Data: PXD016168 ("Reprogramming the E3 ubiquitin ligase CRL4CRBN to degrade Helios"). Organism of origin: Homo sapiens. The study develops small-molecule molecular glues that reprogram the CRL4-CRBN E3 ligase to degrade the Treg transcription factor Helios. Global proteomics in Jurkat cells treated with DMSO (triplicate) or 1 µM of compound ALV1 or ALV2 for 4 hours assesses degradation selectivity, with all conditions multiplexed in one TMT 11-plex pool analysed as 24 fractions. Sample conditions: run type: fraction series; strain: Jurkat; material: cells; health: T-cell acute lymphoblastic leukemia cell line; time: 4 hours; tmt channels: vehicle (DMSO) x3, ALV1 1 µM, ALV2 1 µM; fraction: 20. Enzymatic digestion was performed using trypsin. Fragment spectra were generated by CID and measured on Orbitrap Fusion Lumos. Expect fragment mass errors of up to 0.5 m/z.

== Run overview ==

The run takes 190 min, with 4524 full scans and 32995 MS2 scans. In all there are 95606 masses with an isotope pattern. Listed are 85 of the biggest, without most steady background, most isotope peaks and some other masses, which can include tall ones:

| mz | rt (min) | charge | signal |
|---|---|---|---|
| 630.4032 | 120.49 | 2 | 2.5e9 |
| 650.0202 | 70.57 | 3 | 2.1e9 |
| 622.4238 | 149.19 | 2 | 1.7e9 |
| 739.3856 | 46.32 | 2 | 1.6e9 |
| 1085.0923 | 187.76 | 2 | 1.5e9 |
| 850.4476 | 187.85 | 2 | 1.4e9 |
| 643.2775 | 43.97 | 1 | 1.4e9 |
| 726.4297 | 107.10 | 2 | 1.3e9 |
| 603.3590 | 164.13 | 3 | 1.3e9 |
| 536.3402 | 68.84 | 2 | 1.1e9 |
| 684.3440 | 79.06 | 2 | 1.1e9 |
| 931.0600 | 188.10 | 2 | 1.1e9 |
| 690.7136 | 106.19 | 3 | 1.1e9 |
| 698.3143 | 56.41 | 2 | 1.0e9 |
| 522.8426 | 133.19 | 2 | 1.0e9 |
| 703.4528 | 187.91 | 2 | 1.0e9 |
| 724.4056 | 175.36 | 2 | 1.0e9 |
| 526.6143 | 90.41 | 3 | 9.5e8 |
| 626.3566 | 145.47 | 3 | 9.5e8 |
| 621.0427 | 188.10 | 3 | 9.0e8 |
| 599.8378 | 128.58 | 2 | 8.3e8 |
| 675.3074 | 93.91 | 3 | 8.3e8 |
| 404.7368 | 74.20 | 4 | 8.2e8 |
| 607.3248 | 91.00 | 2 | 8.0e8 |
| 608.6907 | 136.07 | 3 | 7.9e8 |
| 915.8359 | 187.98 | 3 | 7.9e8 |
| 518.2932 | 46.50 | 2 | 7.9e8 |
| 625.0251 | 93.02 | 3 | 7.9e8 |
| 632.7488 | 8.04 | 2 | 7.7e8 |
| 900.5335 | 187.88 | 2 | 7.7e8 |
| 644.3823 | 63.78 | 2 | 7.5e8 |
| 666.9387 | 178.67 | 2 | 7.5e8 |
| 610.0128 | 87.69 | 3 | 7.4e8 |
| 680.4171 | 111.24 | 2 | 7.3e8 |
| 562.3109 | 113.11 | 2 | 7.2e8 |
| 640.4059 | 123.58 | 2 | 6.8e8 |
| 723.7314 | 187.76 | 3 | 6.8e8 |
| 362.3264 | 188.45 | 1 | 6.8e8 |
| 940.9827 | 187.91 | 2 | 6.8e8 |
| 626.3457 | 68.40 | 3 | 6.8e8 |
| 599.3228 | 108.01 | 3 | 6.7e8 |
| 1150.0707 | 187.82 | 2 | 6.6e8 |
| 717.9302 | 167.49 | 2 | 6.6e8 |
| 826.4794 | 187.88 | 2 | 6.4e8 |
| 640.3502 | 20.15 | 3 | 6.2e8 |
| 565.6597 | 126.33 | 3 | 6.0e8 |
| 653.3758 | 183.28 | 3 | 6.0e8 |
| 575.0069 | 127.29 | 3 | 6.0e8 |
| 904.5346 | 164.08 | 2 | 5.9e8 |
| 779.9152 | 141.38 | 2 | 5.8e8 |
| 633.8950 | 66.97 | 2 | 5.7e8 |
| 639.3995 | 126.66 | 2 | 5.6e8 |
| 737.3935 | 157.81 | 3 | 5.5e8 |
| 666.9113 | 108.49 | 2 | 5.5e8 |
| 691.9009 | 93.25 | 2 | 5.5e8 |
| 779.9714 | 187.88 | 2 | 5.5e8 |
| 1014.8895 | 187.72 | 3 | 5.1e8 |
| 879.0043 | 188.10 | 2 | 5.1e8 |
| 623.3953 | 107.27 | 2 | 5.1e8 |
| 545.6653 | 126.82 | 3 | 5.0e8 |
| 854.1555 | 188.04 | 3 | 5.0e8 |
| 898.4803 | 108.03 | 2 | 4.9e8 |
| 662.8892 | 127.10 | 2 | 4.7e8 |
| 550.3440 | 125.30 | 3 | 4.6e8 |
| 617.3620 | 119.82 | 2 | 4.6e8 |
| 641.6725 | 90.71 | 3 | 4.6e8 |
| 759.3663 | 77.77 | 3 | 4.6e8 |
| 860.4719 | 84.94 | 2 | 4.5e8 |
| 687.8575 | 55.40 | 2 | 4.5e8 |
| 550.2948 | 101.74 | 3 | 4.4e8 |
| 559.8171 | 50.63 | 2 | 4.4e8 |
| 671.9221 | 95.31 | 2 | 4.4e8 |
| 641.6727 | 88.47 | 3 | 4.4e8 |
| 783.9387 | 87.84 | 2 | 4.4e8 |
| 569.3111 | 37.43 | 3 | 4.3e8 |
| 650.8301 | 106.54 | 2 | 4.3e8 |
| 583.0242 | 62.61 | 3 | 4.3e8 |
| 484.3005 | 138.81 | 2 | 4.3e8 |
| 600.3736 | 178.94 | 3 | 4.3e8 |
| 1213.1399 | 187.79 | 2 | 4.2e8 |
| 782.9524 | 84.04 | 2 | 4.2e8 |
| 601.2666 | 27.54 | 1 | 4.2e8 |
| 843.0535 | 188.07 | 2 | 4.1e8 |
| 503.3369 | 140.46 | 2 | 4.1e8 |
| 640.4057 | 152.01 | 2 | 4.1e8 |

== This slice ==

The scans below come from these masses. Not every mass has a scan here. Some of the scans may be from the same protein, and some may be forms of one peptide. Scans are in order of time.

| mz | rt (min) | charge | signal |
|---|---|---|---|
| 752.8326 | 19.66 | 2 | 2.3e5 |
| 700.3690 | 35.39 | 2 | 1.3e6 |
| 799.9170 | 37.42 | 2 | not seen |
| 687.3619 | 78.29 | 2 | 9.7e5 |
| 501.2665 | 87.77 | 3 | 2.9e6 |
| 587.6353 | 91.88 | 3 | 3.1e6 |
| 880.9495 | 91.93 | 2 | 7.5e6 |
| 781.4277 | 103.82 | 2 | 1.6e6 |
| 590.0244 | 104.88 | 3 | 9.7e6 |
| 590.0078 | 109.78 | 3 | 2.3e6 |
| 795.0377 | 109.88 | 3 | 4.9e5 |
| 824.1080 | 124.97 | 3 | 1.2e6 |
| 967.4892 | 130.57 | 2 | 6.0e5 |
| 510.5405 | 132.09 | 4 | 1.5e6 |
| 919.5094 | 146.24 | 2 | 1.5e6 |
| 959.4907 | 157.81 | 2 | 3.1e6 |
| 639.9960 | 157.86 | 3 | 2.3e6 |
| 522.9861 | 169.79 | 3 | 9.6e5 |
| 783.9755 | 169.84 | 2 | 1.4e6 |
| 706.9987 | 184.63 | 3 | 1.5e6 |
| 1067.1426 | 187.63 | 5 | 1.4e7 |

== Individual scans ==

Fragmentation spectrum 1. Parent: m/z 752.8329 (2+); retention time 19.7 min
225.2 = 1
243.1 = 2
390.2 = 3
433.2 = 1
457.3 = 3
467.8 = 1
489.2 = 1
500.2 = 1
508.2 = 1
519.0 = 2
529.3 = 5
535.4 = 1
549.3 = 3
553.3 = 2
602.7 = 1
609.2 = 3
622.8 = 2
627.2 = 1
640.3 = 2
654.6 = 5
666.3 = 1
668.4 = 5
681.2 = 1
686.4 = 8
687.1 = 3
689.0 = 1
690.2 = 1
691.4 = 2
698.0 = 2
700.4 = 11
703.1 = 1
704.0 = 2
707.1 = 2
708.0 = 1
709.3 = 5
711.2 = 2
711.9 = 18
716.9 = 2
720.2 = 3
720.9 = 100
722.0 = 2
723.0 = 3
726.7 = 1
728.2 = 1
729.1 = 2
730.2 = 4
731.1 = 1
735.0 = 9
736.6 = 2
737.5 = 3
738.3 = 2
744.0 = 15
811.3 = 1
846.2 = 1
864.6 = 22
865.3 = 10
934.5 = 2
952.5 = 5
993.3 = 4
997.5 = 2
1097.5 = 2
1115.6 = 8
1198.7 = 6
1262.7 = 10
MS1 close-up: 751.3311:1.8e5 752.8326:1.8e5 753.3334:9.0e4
Candidates, best first:
1. [TMT6plex]-DYTGAQSYM[Oxidation]HS, probability 0.99
From: Isoform 3 of Myelin protein zero-like protein 1 (MPZL1, O95297-3)
What each peak is: 744.0 = parent-18^2+, 700.4 = b10^2+, 1262.7 = b9, 1115.6 = b8, 709.3 = a5, 952.5 = b7, 737.5 = b5, 390.2 = y3, 609.2 = b3, 640.3 = y5

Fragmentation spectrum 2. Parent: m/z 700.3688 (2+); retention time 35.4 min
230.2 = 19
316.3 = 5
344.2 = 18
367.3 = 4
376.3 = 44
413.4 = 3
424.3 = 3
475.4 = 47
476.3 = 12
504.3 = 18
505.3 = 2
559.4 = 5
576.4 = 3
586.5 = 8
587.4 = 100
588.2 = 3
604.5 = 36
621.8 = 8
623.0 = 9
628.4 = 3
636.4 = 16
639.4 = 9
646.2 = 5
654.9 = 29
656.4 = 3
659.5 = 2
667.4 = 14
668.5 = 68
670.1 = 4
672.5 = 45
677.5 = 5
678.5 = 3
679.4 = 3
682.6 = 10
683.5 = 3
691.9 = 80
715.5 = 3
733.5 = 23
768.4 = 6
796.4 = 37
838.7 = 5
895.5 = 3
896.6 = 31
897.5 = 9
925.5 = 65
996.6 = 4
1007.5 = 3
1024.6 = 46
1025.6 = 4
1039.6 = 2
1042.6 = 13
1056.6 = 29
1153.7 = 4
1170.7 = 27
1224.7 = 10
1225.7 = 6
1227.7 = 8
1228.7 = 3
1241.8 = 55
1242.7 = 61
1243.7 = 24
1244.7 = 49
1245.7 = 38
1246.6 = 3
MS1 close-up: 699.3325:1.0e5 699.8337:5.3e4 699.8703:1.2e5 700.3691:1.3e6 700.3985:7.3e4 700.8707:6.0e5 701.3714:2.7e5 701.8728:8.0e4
Candidates, best first:
1. [TMT6plex]-NC[Carbamidomethyl]YEEVK[TMT6plex], probability 0.99
From: Cofilin-1 (CFL1, P23528)
What each peak is: 587.4 = y3-17, 925.5 = b5, 475.4 = y2, 1024.6 = b6, 376.3 = y1, 796.4 = b4, 604.5 = y3, 896.6 = y5, 1056.6 = y6, 733.5 = y4, 504.3 = b2, 344.2 = b1, 667.4 = b3, 897.5 = y5 iso1, 639.4 = a3, 586.5 = y3-18, 768.4 = a4, 316.3 = a1, 996.6 = a6, 367.3 = y4^2+, 1025.6 = b6 iso1, 1007.5 = b6-17, 715.5 = y4-18, 505.3 = b2 iso1, 1039.6 = y6-17

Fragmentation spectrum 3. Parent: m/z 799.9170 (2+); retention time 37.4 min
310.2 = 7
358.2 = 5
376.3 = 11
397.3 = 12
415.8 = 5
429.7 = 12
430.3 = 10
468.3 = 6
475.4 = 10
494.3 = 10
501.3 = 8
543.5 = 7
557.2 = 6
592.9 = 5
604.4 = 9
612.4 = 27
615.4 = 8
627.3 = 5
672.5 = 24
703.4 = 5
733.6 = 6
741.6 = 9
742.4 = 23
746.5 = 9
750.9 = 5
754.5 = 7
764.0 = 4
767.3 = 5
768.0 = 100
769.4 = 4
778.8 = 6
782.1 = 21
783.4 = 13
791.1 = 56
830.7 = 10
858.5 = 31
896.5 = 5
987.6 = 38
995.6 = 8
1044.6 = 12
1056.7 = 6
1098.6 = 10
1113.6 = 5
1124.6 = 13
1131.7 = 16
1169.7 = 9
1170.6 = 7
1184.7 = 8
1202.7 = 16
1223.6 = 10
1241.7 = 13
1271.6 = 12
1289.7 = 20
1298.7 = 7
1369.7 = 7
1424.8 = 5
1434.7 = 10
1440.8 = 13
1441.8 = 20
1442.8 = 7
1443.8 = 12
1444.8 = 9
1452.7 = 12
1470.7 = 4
Against scan 2, the neutral mass is about 199.10 Da heavier. Recurring here: scan 2's y1, y2, y3, y4, y5 and y6. Moved by the same mass: scan 2's b1 to 543.5 (b3 here), b2 to 703.4 (b4 here), b4 to 995.6 (b6 here), b5 to 1124.6 (b7 here), b6 to 1223.6 (b8 here).
Candidates, best first:
1. [TMT6plex]-QANC[Carbamidomethyl]YEEVK[TMT6plex], probability 0.99
From: Cofilin-1 (CFL1, P23528)
What each peak is: 791.1 = parent-18^2+, 1241.7 = y8, 1124.6 = b7, 376.3 = y1, 1223.6 = b8, 475.4 = y2, 604.4 = y3, 995.6 = b6, 543.5 = b3, 1056.7 = y6, 733.6 = y4, 896.5 = y5, 703.4 = b4

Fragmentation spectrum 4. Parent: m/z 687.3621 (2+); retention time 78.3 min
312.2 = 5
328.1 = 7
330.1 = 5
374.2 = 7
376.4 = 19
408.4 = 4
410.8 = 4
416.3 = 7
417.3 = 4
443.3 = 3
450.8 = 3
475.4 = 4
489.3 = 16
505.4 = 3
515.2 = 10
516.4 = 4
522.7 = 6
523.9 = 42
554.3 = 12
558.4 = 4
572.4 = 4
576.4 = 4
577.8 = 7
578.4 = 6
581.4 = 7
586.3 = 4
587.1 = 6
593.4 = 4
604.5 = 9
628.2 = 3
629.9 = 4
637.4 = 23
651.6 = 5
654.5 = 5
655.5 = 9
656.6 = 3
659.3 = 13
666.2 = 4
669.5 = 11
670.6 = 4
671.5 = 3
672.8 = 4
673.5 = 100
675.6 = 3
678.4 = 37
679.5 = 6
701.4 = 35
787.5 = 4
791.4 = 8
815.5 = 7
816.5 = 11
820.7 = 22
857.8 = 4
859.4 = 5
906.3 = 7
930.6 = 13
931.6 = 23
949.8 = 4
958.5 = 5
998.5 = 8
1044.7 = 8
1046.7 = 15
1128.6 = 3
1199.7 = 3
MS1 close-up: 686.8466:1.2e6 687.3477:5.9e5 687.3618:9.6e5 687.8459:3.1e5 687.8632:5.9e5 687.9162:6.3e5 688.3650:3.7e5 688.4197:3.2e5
Candidates, best first:
1. DPDPEFPTVK[TMT6plex], probability 0.99
From: Phosphopentomutase (PGM2, Q96G03)
What each peak is: 673.5 = y4, 523.9 = y7^2+, 678.4 = parent-18^2+, 701.4 = b6, 931.6 = y6-18, 820.7 = y5, 376.4 = y1, 1046.7 = y7, 554.3 = b5, 655.5 = y4-18, 998.5 = b9, 581.4 = y8^2+, 328.1 = b3, 558.4 = y3-18, 410.8 = y5^2+, 576.4 = y3, 629.9 = y9^2+, 475.4 = y2, 656.6 = y4-18 iso1

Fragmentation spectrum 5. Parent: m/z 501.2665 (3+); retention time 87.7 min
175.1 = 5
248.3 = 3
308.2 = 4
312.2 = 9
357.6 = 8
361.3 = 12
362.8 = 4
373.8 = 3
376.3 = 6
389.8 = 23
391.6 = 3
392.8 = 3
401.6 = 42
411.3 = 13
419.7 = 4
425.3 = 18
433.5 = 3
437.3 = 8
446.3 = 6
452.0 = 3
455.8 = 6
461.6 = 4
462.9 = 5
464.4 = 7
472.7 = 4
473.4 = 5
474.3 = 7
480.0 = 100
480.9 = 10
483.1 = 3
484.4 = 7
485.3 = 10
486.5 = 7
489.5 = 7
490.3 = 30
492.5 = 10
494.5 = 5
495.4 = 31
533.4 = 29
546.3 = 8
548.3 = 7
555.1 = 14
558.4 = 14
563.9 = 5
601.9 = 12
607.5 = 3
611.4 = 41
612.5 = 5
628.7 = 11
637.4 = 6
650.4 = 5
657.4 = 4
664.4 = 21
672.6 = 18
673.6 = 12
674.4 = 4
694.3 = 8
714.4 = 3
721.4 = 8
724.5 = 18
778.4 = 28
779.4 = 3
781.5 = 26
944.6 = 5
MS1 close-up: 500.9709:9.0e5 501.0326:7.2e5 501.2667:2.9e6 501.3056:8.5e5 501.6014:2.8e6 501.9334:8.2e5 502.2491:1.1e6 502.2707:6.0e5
Candidates, best first:
1. [TMT6plex]-AYFLGYM[Oxidation]VHR, probability 0.99
From: DNA-directed RNA polymerase II subunit RPB2 (POLR2B, P30876)
What each peak is: 401.6 = y9^3+, 611.4 = b3, 495.4 = parent-18^3+, 778.4 = y6, 781.5 = b5, 389.8 = y6^2+, 664.4 = b9^2+, 724.5 = b4, 558.4 = y4, 411.3 = y3, 361.3 = y5^2+, 312.2 = y2, 721.4 = y5, 464.4 = b2, 944.6 = b6, 612.5 = b3 iso1, 779.4 = y6 iso1

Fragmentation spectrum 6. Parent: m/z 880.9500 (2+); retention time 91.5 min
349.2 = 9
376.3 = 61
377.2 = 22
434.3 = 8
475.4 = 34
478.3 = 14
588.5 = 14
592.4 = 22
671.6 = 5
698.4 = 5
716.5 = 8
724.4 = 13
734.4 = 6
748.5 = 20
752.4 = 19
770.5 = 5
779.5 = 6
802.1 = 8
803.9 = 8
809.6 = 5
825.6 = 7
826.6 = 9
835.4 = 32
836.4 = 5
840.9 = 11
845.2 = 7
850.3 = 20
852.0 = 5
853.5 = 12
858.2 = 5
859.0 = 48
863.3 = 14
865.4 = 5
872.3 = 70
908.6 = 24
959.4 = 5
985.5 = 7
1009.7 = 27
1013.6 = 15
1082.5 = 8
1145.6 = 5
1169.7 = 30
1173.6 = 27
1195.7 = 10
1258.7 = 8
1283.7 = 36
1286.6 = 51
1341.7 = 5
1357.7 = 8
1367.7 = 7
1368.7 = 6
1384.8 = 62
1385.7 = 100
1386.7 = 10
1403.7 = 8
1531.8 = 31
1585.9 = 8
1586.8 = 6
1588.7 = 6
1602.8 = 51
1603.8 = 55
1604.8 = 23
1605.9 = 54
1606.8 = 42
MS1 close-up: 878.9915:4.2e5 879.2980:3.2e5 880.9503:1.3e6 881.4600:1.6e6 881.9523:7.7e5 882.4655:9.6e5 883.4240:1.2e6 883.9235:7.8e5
Candidates, best first:
1. [TMT6plex]-FTNC[Carbamidomethyl]TC[Carbamidomethyl]C[Carbamidomethyl]IVK[TMT6plex], probability 0.99
From: Nucleoside diphosphate kinase homolog 7 (NME7, Q9Y5B8)
What each peak is: 1385.7 = b9, 872.3 = parent-18^2+, 1384.8 = y9, 376.3 = y1, 1286.6 = b8, 1283.7 = y8, 475.4 = y2, 835.4 = b5-18, 1169.7 = y7, 1173.6 = b7, 1009.7 = y6, 908.6 = y5, 592.4 = b3, 748.5 = y4, 752.4 = b4, 1013.6 = b6, 478.3 = b2, 588.5 = y3, 724.4 = a4, 853.5 = b5, 1386.7 = b9 iso1, 349.2 = a1, 1258.7 = a8, 1357.7 = a9, 985.5 = a6, 825.6 = a5, 734.4 = b4-18, 1145.6 = a7

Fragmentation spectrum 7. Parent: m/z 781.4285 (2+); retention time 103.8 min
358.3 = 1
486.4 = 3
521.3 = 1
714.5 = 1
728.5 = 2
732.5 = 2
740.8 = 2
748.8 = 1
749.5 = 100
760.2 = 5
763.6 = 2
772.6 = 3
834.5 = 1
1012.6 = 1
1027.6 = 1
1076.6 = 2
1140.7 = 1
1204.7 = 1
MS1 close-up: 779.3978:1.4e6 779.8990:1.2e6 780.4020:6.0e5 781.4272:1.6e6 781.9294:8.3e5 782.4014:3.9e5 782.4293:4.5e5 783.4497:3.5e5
Candidates, best first:
1. [TMT6plex]-QLM[Oxidation]SELETLPR, probability 0.90
From: Coiled-coil domain-containing protein 22 (CCDC22, O60826)
What each peak is: 486.4 = y4, 772.6 = parent-18^2+, 1076.6 = b7, 834.5 = b5, 358.3 = b1

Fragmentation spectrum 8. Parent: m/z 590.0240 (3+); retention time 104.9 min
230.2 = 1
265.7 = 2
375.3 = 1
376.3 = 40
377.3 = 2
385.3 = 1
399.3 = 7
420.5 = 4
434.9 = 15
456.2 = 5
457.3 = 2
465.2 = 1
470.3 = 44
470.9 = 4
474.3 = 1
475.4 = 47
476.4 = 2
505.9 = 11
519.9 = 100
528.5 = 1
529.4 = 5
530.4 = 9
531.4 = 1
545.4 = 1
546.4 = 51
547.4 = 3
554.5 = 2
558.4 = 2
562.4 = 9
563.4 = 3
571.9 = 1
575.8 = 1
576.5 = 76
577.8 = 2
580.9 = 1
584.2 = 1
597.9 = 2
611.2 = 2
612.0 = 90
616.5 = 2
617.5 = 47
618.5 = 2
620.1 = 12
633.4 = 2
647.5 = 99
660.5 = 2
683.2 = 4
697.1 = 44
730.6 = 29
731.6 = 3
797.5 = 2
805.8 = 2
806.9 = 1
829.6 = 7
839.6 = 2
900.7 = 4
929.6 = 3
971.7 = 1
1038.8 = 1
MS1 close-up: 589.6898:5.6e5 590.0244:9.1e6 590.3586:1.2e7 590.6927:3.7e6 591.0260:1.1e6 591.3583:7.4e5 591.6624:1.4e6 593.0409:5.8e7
Candidates, best first:
1. [TMT6plex]-AVEMHAAVIAAVK[TMT6plex], probability 0.99
From: Zinc finger CCCH domain-containing protein 11A (ZC3H11A, O75152)
What each peak is: 519.9 = b8^2+, 647.5 = b11^2+, 612.0 = b10^2+, 576.5 = b9^2+, 546.4 = y3, 475.4 = y2, 617.5 = y4, 470.3 = b7^2+, 697.1 = b12^2+, 376.3 = y1, 730.6 = y5, 434.9 = b6^2+, 399.3 = b5^2+, 829.6 = y6, 529.4 = b3, 900.7 = y7, 731.6 = y5 iso1, 547.4 = y3 iso1, 476.4 = y2 iso1, 618.5 = y4 iso1, 797.5 = b5, 377.3 = y1 iso1, 660.5 = b4, 971.7 = y8

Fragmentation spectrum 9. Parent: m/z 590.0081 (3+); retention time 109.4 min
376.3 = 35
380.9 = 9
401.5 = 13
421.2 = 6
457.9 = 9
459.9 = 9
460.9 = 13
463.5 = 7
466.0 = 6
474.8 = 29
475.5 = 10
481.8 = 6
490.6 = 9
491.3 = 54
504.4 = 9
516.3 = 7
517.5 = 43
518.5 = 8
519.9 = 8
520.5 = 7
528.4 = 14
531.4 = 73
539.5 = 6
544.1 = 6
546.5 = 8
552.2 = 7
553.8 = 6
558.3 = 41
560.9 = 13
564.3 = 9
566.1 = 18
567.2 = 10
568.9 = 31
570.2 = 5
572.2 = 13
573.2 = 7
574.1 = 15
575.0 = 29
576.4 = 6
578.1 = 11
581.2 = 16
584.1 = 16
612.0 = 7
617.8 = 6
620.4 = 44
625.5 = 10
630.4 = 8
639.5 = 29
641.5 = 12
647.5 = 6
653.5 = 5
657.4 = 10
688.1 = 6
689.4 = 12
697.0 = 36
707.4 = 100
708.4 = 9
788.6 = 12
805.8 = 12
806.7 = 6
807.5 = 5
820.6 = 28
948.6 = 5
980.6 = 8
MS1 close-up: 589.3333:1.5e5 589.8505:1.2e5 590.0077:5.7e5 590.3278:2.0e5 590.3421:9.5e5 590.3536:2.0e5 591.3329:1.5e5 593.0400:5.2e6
Candidates, best first:
1. K[TMT6plex]AVLFC[Carbamidomethyl]LSEDK[TMT6plex], probability 0.80
2. [TMT6plex]-KAVLFC[Carbamidomethyl]LSEDK[TMT6plex], probability 0.15
The peaks do not settle the modification site.
From: Cofilin-1 (CFL1, P23528)
What each peak is (top candidate): 707.4 = y4, 531.4 = b7^2+, 491.3 = y2, 620.4 = y3, 697.0 = b10^2+, 376.3 = y1, 575.0 = b8^2+, 639.5 = b9^2+, 474.8 = b6^2+, 820.6 = y5, 566.1 = b8-18^2+, 584.1 = parent-18^3+, 528.4 = b3, 641.5 = b4, 689.4 = y4-18, 788.6 = b5, 708.4 = y4 iso1, 564.3 = y7^2+, 630.4 = b9-18^2+, 980.6 = y6, 481.8 = y6-18^2+, 948.6 = b6

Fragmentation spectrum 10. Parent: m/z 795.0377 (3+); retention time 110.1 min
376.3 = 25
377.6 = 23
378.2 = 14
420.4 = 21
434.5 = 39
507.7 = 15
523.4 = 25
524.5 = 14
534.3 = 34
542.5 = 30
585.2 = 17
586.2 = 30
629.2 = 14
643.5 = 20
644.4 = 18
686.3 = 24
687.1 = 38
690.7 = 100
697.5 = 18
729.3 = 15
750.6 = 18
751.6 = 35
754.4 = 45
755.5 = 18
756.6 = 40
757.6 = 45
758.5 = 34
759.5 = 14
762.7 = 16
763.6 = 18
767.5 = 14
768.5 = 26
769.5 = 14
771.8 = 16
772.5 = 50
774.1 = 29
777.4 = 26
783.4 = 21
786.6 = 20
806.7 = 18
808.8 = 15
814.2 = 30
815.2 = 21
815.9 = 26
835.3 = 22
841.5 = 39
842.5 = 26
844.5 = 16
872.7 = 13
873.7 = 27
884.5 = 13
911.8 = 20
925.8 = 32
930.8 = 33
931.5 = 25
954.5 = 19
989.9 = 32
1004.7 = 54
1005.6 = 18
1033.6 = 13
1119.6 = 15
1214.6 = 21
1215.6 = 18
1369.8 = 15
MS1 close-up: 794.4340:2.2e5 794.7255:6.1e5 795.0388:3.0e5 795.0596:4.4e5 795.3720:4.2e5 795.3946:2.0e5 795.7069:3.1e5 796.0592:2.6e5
Candidates, best first:
1. [TMT6plex]-LHC[Carbamidomethyl]NIFSYDYSGYGASSGR, probability 0.99
From: Alpha/beta hydrolase domain-containing protein 17A (ABHD17A, Q96GS6)
What each peak is: 690.7 = b9^2+, 1004.7 = y10, 754.4 = y8 or b4, 434.5 = b5^2+, 841.5 = y9, 534.3 = y6, 989.9 = b15^2+, 925.8 = b13^2+, 842.5 = y9 iso1, 1005.6 = y10 iso1, 697.5 = y7, 1119.6 = y11, 1369.8 = y13, 872.7 = y16^2+

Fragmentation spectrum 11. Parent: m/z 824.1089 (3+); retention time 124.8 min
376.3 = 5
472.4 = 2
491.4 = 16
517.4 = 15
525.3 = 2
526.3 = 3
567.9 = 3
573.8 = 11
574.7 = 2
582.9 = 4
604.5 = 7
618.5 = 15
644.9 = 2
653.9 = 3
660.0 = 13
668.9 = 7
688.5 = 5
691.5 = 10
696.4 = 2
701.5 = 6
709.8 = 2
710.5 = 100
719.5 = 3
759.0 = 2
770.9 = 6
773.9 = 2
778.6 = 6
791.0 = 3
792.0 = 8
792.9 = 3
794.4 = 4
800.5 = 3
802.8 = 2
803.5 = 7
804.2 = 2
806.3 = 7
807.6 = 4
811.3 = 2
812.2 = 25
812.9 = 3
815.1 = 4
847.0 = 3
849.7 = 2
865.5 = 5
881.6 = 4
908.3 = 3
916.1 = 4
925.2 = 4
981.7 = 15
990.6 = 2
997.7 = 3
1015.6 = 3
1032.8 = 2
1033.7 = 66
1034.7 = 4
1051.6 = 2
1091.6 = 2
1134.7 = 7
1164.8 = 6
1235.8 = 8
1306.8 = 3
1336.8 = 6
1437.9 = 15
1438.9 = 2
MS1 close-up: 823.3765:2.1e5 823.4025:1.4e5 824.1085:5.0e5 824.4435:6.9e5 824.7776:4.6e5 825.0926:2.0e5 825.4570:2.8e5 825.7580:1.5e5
Candidates, best first:
1. [TMT6plex]-ASGYLQDSLATTPASSSIDK[TMT6plex], probability 0.99
From: Sterol regulatory element-binding protein 1 (SREBF1, P36956)
What each peak is: 710.5 = y12^2+, 1033.7 = y8, 491.4 = y2, 981.7 = b18-18^2+, 1437.9 = b12, 618.5 = y10^2+ or b10^2+, 517.4 = y8^2+, 660.0 = b11-18^2+, 691.5 = y4, 1235.8 = y10 or b10, 604.5 = y3, 1134.7 = y9, 1164.8 = b9, 778.6 = y5, 1336.8 = b11, 376.3 = y1, 865.5 = y6, 1034.7 = y8 iso1, 1015.6 = y8-18, 567.9 = y9^2+, 847.0 = b15^2+, 653.9 = y11^2+, 719.5 = b12^2+, 1306.8 = y11, 990.6 = b18^2+, 1051.6 = b8, 849.7 = b6, 1438.9 = b12 iso1

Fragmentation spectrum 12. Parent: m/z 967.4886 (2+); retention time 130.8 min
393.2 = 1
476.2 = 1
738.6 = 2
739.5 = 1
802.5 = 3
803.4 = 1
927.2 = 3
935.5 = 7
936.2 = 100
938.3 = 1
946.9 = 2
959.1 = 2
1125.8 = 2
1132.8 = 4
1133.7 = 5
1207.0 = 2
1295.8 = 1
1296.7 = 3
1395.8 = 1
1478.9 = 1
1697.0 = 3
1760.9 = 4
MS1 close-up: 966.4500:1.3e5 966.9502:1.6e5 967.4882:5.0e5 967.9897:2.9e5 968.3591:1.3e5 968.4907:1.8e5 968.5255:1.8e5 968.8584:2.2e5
Candidates, best first:
1. [TMT6plex]-YM[Oxidation]VYPQTFALNADR, probability 0.60
From: Large ribosomal subunit protein mL65 (MRPS30, Q9NP92), if the peptide is right
What each peak is: 1132.8 = y10, 802.5 = b4, 803.4 = b4 iso1, 393.2 = b1

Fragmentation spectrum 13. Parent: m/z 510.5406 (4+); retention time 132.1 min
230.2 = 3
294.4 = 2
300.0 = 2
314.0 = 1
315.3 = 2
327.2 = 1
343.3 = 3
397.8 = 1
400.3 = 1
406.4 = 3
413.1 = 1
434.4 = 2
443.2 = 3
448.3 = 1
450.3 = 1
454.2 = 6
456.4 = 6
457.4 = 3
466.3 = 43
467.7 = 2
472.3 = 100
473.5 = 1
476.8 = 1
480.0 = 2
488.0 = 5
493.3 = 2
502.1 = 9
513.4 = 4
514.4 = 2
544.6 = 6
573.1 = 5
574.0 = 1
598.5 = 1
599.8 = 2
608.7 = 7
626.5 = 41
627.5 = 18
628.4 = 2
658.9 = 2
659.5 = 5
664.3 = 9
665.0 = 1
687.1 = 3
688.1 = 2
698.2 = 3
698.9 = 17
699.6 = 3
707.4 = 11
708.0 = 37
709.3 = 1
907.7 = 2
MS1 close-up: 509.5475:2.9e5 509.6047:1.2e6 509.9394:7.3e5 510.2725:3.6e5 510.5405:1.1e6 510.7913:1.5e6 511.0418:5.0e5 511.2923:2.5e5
Candidates, best first:
1. [TMT6plex]-ILGIPTQLYSHHFQR, probability 0.99
From: Pre-mRNA-processing factor 39 (PRPF39, Q86UA1)
What each peak is: 472.3 = y11^3+, 626.5 = b4, 627.5 = b4 iso1, 707.4 = y11^2+ or y5-17, 544.6 = y8^2+, 456.4 = b2, 488.0 = y7^2+, 513.4 = b3, 343.3 = b1, 294.4 = y4^2+

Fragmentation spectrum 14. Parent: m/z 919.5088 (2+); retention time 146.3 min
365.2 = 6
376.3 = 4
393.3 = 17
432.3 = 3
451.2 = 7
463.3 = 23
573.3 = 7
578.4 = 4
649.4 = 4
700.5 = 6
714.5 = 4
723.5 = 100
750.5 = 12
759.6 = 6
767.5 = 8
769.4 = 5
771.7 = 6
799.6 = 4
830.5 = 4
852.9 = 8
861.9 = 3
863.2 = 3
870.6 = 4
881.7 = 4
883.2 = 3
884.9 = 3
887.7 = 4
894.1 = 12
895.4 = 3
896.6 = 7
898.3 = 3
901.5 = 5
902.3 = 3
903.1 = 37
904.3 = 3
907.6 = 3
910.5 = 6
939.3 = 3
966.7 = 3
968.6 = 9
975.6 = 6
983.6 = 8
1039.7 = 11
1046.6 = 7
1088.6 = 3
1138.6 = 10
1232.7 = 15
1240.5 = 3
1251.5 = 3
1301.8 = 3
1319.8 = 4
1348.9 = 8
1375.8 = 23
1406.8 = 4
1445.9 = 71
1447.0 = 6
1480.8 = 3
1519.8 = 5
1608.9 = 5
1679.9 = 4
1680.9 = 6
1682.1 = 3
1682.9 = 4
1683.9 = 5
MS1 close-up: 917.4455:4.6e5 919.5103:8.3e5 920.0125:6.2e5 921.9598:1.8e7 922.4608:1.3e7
Candidates, best first:
1. [TMT6plex]-YPPIVASMTADSK[TMT6plex], probability 0.99
From: Large ribosomal subunit protein mL65 (MRPS30, Q9NP92)
What each peak is: 723.5 = y12^2+, 1445.9 = y12, 463.3 = y2, 1375.8 = b11, 393.3 = b1, 750.5 = y5, 1039.7 = y8, 1138.6 = y9, 968.6 = y7, 1348.9 = y11, 771.7 = a5, 1447.0 = y12 iso1, 700.5 = b4, 578.4 = y3, 376.3 = y1, 870.6 = b6, 799.6 = b5, 649.4 = y4, 881.7 = y6, 1088.6 = b8

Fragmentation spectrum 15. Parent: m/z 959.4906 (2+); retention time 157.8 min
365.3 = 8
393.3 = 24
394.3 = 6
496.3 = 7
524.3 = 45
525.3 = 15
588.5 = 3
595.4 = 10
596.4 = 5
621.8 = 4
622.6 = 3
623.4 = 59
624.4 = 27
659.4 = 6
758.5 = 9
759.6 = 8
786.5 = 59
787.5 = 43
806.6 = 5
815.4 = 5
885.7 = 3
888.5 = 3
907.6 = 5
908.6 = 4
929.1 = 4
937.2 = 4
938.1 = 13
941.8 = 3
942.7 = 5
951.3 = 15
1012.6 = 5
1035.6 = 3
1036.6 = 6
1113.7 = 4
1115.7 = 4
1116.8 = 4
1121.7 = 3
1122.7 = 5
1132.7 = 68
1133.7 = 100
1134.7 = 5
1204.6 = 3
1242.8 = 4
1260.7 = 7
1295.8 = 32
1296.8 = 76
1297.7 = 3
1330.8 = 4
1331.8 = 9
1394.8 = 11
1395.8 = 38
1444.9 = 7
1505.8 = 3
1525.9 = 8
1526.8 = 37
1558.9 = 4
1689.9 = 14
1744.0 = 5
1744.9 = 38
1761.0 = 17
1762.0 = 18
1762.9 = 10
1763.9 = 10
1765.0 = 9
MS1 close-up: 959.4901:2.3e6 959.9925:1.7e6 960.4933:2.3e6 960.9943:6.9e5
Candidates, best first:
1. [TMT6plex]-YMVYPQTFALNADR, probability 0.99
From: Large ribosomal subunit protein mL65 (MRPS30, Q9NP92)
What each peak is: 1132.7 = y10, 623.4 = b3, 786.5 = b4, 524.3 = b2, 1295.8 = y11, 624.4 = b3 iso1, 393.3 = b1, 525.3 = b2 iso1, 1394.8 = y12, 595.4 = a3, 758.5 = a4, 1525.9 = y13, 365.3 = a1, 496.3 = a2, 659.4 = y6, 394.3 = b1 iso1, 806.6 = y7, 907.6 = y8, 1744.0 = b13, 1115.7 = y10-17, 1330.8 = b9, 1116.8 = y10-17 iso1, 1242.8 = b8-17, 588.5 = y5, 1035.6 = y9

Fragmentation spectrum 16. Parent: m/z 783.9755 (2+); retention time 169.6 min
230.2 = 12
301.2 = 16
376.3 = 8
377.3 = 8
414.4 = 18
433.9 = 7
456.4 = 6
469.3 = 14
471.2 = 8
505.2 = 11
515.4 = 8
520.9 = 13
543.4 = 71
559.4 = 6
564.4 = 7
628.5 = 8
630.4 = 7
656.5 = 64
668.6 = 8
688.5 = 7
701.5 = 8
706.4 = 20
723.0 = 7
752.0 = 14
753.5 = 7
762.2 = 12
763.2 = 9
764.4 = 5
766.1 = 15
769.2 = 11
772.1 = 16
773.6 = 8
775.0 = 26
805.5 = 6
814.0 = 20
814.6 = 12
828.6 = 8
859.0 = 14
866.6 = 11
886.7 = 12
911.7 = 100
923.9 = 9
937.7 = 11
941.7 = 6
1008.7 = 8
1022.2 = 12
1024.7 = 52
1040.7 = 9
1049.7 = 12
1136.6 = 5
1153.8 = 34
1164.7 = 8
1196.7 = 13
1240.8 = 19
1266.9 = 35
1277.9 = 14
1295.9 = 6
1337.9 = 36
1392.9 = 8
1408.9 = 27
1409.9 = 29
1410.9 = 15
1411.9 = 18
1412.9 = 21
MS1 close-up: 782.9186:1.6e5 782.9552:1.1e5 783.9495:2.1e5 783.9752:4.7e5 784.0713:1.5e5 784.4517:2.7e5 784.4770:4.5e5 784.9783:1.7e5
Candidates, best first:
1. [TMT6plex]-ALELPLAASSIPR, probability 0.99
From: Microtubule-associated protein 1S (MAP1S, Q66K74)
What each peak is: 911.7 = y9, 543.4 = b3, 656.5 = b4, 1024.7 = y10, 1266.9 = y12, 1153.8 = y11, 775.0 = parent-18^2+, 414.4 = b2, 301.2 = b1, 1277.9 = b11-18, 814.6 = y8, 866.6 = b6, 937.7 = b7, 628.5 = a4, 701.5 = y7, 1164.7 = b10-18, 515.4 = a3, 1008.7 = b8, 1392.9 = b12, 630.4 = y6, 753.5 = b5, 559.4 = y5, 456.4 = y9^2+, 1295.9 = b11, 1136.6 = y11-17

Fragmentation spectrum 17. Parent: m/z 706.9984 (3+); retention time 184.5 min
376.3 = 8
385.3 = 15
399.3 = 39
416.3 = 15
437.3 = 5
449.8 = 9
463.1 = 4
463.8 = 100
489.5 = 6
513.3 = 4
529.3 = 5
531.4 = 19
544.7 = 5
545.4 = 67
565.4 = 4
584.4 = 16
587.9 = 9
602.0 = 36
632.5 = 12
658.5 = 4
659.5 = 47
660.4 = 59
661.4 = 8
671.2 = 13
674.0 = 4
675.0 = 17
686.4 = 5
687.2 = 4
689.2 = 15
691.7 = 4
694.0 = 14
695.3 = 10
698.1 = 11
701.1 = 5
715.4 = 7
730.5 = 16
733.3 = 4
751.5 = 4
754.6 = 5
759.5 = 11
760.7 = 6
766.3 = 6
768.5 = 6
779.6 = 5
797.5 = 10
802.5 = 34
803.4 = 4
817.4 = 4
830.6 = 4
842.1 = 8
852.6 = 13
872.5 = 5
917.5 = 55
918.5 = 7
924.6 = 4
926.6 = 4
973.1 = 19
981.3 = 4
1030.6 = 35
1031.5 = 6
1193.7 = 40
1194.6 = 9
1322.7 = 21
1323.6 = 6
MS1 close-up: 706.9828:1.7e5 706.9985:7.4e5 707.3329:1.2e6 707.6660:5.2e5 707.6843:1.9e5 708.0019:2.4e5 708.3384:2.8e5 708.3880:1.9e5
Candidates, best first:
1. [TMT6plex]-GEPFHEYLDSMFFDR, probability 0.99
From: G protein-coupled receptor kinase 5 (GRK5, P34947)
What each peak is: 463.8 = b6^2+, 545.4 = b7^2+, 660.4 = b4, 917.5 = y7, 659.5 = b9^2+, 1193.7 = y9, 399.3 = b5^2+, 602.0 = b8^2+, 1030.6 = y8, 802.5 = y6, 1322.7 = y10, 973.1 = b14^2+, 584.4 = y4, 730.5 = y11^2+, 416.3 = b2, 694.0 = b10-18^2+, 852.6 = y13^2+, 632.5 = a4, 759.5 = b11-18^2+, 797.5 = b5, 1194.6 = y9 iso1, 842.1 = b12^2+, 661.4 = b4 iso1, 715.4 = y5, 918.5 = y7 iso1, 1323.6 = y10 iso1, 1031.5 = y8 iso1, 768.5 = b11^2+, 437.3 = y3, 926.6 = b6, 513.3 = b3, 803.4 = y6 iso1

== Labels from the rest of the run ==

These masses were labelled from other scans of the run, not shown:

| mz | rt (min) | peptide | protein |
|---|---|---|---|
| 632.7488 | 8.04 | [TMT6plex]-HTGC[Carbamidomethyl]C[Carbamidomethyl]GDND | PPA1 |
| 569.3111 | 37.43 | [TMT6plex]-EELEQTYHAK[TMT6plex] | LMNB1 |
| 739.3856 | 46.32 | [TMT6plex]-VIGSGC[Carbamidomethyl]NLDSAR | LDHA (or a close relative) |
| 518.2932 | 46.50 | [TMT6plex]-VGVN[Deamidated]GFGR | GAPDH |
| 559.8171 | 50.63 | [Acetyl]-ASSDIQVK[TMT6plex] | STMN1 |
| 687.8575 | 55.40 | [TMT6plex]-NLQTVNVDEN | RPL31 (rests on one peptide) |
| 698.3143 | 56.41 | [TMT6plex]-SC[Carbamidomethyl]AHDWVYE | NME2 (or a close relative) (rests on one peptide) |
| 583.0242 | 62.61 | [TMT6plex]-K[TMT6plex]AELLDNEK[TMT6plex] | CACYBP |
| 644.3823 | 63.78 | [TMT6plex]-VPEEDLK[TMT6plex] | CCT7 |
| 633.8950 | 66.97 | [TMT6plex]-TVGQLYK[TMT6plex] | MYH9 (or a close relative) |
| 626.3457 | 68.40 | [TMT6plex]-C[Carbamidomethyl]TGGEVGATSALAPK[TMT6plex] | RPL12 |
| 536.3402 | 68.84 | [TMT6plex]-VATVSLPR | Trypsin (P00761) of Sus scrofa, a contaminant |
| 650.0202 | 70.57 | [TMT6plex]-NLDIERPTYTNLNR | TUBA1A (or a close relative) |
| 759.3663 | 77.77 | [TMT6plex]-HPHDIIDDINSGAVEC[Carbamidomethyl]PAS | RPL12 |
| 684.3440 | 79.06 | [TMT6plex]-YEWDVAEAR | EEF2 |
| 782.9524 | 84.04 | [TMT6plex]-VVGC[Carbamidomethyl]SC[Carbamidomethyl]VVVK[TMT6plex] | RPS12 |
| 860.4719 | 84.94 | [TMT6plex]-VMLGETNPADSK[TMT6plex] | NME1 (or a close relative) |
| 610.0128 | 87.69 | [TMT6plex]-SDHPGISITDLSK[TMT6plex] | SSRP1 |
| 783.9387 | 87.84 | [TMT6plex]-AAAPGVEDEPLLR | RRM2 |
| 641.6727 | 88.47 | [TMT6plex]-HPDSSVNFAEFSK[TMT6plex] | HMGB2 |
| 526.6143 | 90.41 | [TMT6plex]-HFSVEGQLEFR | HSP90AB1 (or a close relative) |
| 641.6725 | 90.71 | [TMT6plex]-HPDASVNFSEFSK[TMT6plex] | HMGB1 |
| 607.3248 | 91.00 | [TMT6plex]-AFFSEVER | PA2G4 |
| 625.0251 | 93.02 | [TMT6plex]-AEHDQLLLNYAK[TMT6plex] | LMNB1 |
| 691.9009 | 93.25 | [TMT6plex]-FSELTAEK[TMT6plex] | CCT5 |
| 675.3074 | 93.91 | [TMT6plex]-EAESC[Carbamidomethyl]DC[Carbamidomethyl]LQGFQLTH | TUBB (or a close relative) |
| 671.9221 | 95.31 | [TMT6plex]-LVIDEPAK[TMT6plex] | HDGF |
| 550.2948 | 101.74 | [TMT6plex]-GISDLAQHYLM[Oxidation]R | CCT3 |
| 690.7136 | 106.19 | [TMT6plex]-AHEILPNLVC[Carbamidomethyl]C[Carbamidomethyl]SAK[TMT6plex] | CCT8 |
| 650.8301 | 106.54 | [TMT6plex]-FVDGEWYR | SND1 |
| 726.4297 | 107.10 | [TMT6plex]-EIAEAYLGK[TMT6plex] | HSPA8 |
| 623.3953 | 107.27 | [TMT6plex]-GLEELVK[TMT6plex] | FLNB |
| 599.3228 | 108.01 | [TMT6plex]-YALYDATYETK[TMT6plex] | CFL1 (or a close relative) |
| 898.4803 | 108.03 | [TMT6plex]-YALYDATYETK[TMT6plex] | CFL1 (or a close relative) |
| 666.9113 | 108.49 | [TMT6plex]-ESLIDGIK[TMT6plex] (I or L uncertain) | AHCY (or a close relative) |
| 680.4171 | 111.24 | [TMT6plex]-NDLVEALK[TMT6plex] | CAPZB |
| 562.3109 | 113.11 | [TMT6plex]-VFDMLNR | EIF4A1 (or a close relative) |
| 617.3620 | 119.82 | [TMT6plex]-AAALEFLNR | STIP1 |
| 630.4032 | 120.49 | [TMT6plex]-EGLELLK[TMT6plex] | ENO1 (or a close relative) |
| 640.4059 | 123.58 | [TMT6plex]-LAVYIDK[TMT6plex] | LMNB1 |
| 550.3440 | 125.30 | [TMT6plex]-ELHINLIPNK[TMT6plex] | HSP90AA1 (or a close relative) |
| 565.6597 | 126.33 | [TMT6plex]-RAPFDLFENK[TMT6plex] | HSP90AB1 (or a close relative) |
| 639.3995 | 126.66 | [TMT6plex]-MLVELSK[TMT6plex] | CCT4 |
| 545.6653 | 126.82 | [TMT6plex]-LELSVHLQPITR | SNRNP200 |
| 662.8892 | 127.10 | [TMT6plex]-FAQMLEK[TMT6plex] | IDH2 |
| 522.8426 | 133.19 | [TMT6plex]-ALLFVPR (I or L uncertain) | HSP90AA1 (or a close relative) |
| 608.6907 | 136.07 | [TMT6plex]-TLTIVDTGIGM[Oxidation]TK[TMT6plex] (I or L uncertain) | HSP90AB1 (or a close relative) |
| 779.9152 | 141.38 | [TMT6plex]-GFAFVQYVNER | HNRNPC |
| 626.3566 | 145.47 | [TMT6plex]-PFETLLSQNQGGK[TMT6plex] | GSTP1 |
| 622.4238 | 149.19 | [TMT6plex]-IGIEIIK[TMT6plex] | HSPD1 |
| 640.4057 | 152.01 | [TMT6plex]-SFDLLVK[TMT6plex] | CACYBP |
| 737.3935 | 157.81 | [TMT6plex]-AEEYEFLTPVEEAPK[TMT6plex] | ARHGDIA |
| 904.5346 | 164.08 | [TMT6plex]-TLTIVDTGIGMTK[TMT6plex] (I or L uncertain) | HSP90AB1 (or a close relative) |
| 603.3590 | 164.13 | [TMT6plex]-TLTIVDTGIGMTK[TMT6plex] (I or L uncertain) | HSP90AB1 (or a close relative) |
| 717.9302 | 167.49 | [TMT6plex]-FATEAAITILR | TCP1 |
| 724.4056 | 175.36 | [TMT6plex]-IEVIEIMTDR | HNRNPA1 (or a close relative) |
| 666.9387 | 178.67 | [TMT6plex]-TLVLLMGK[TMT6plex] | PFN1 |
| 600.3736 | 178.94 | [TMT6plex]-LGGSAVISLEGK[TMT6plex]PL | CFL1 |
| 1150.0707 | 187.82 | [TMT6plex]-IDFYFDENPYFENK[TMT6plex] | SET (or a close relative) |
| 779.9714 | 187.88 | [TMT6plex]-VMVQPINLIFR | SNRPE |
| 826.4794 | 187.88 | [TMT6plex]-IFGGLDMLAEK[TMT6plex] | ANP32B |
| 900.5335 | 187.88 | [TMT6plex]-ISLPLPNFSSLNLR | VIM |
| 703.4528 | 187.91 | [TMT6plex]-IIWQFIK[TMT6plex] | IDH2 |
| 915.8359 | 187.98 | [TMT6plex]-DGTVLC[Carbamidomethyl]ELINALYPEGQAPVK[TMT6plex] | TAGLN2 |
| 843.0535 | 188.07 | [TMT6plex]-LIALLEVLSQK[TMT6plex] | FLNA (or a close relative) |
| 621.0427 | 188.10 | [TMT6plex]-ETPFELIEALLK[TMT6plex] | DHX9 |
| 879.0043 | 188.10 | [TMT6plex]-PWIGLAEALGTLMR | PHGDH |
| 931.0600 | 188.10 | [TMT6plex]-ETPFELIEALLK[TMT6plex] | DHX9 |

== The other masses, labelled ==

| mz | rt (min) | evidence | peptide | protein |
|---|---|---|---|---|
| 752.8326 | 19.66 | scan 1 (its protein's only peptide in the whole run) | [TMT6plex]-DYTGAQSYM[Oxidation]HS | MPZL1 (rests on one peptide) |
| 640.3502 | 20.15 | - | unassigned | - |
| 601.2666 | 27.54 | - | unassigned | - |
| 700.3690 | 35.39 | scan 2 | [TMT6plex]-NC[Carbamidomethyl]YEEVK[TMT6plex] | CFL1 |
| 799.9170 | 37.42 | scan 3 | [TMT6plex]-QANC[Carbamidomethyl]YEEVK[TMT6plex] | CFL1 |
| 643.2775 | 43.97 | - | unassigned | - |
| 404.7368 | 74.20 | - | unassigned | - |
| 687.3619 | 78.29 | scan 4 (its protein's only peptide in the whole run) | DPDPEFPTVK[TMT6plex] | PGM2 (rests on one peptide) |
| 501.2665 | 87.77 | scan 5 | [TMT6plex]-AYFLGYM[Oxidation]VHR | POLR2B |
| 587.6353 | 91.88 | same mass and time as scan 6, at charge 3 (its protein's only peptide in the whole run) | [TMT6plex]-FTNC[Carbamidomethyl]TC[Carbamidomethyl]C[Carbamidomethyl]IVK[TMT6plex] | NME7 (rests on one peptide) |
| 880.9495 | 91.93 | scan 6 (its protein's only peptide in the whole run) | [TMT6plex]-FTNC[Carbamidomethyl]TC[Carbamidomethyl]C[Carbamidomethyl]IVK[TMT6plex] | NME7 (rests on one peptide) |
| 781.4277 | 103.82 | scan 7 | [TMT6plex]-QLM[Oxidation]SELETLPR | CCDC22 |
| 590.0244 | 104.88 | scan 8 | [TMT6plex]-AVEMHAAVIAAVK[TMT6plex] | ZC3H11A |
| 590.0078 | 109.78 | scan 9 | K[TMT6plex]AVLFC[Carbamidomethyl]LSEDK[TMT6plex] (site uncertain) | CFL1 |
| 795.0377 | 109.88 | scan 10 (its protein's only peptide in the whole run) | [TMT6plex]-LHC[Carbamidomethyl]NIFSYDYSGYGASSGR | ABHD17A (rests on one peptide) |
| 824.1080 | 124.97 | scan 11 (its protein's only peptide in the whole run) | [TMT6plex]-ASGYLQDSLATTPASSSIDK[TMT6plex] | SREBF1 (rests on one peptide) |
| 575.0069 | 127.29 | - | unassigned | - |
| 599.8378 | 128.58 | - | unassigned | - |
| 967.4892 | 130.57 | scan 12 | [TMT6plex]-YM[Oxidation]VYPQTFALNADR (uncertain) | MRPS30, if the peptide is right |
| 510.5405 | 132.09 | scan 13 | [TMT6plex]-ILGIPTQLYSHHFQR | PRPF39 |
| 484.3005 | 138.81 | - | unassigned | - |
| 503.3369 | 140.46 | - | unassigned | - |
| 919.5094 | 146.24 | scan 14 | [TMT6plex]-YPPIVASMTADSK[TMT6plex] | MRPS30 |
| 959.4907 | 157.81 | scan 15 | [TMT6plex]-YMVYPQTFALNADR | MRPS30 |
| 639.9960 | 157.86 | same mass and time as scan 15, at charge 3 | [TMT6plex]-YMVYPQTFALNADR | MRPS30 |
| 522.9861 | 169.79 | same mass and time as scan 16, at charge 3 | [TMT6plex]-ALELPLAASSIPR | MAP1S |
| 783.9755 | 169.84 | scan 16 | [TMT6plex]-ALELPLAASSIPR | MAP1S |
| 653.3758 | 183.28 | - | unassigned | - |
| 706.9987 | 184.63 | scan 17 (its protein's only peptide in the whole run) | [TMT6plex]-GEPFHEYLDSMFFDR | GRK5 (rests on one peptide) |
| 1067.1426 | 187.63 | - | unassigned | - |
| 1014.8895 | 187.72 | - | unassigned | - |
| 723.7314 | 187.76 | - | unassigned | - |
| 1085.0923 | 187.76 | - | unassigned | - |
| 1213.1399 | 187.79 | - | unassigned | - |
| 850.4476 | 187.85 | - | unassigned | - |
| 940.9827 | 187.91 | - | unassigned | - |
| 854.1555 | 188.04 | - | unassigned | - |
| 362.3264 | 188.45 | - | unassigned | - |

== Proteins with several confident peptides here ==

- Scans 2, 3 and 9: 3 peptides of Cofilin-1 (CFL1, P23528). These scans cover residues 34-44 and 136-144 of its 166 residues.
- Scans 14 and 15: 2 peptides of Large ribosomal subunit protein mL65 (MRPS30, Q9NP92). These scans cover residues 44-56 and 91-104 of its 439 residues. Scan 12 may belong here too.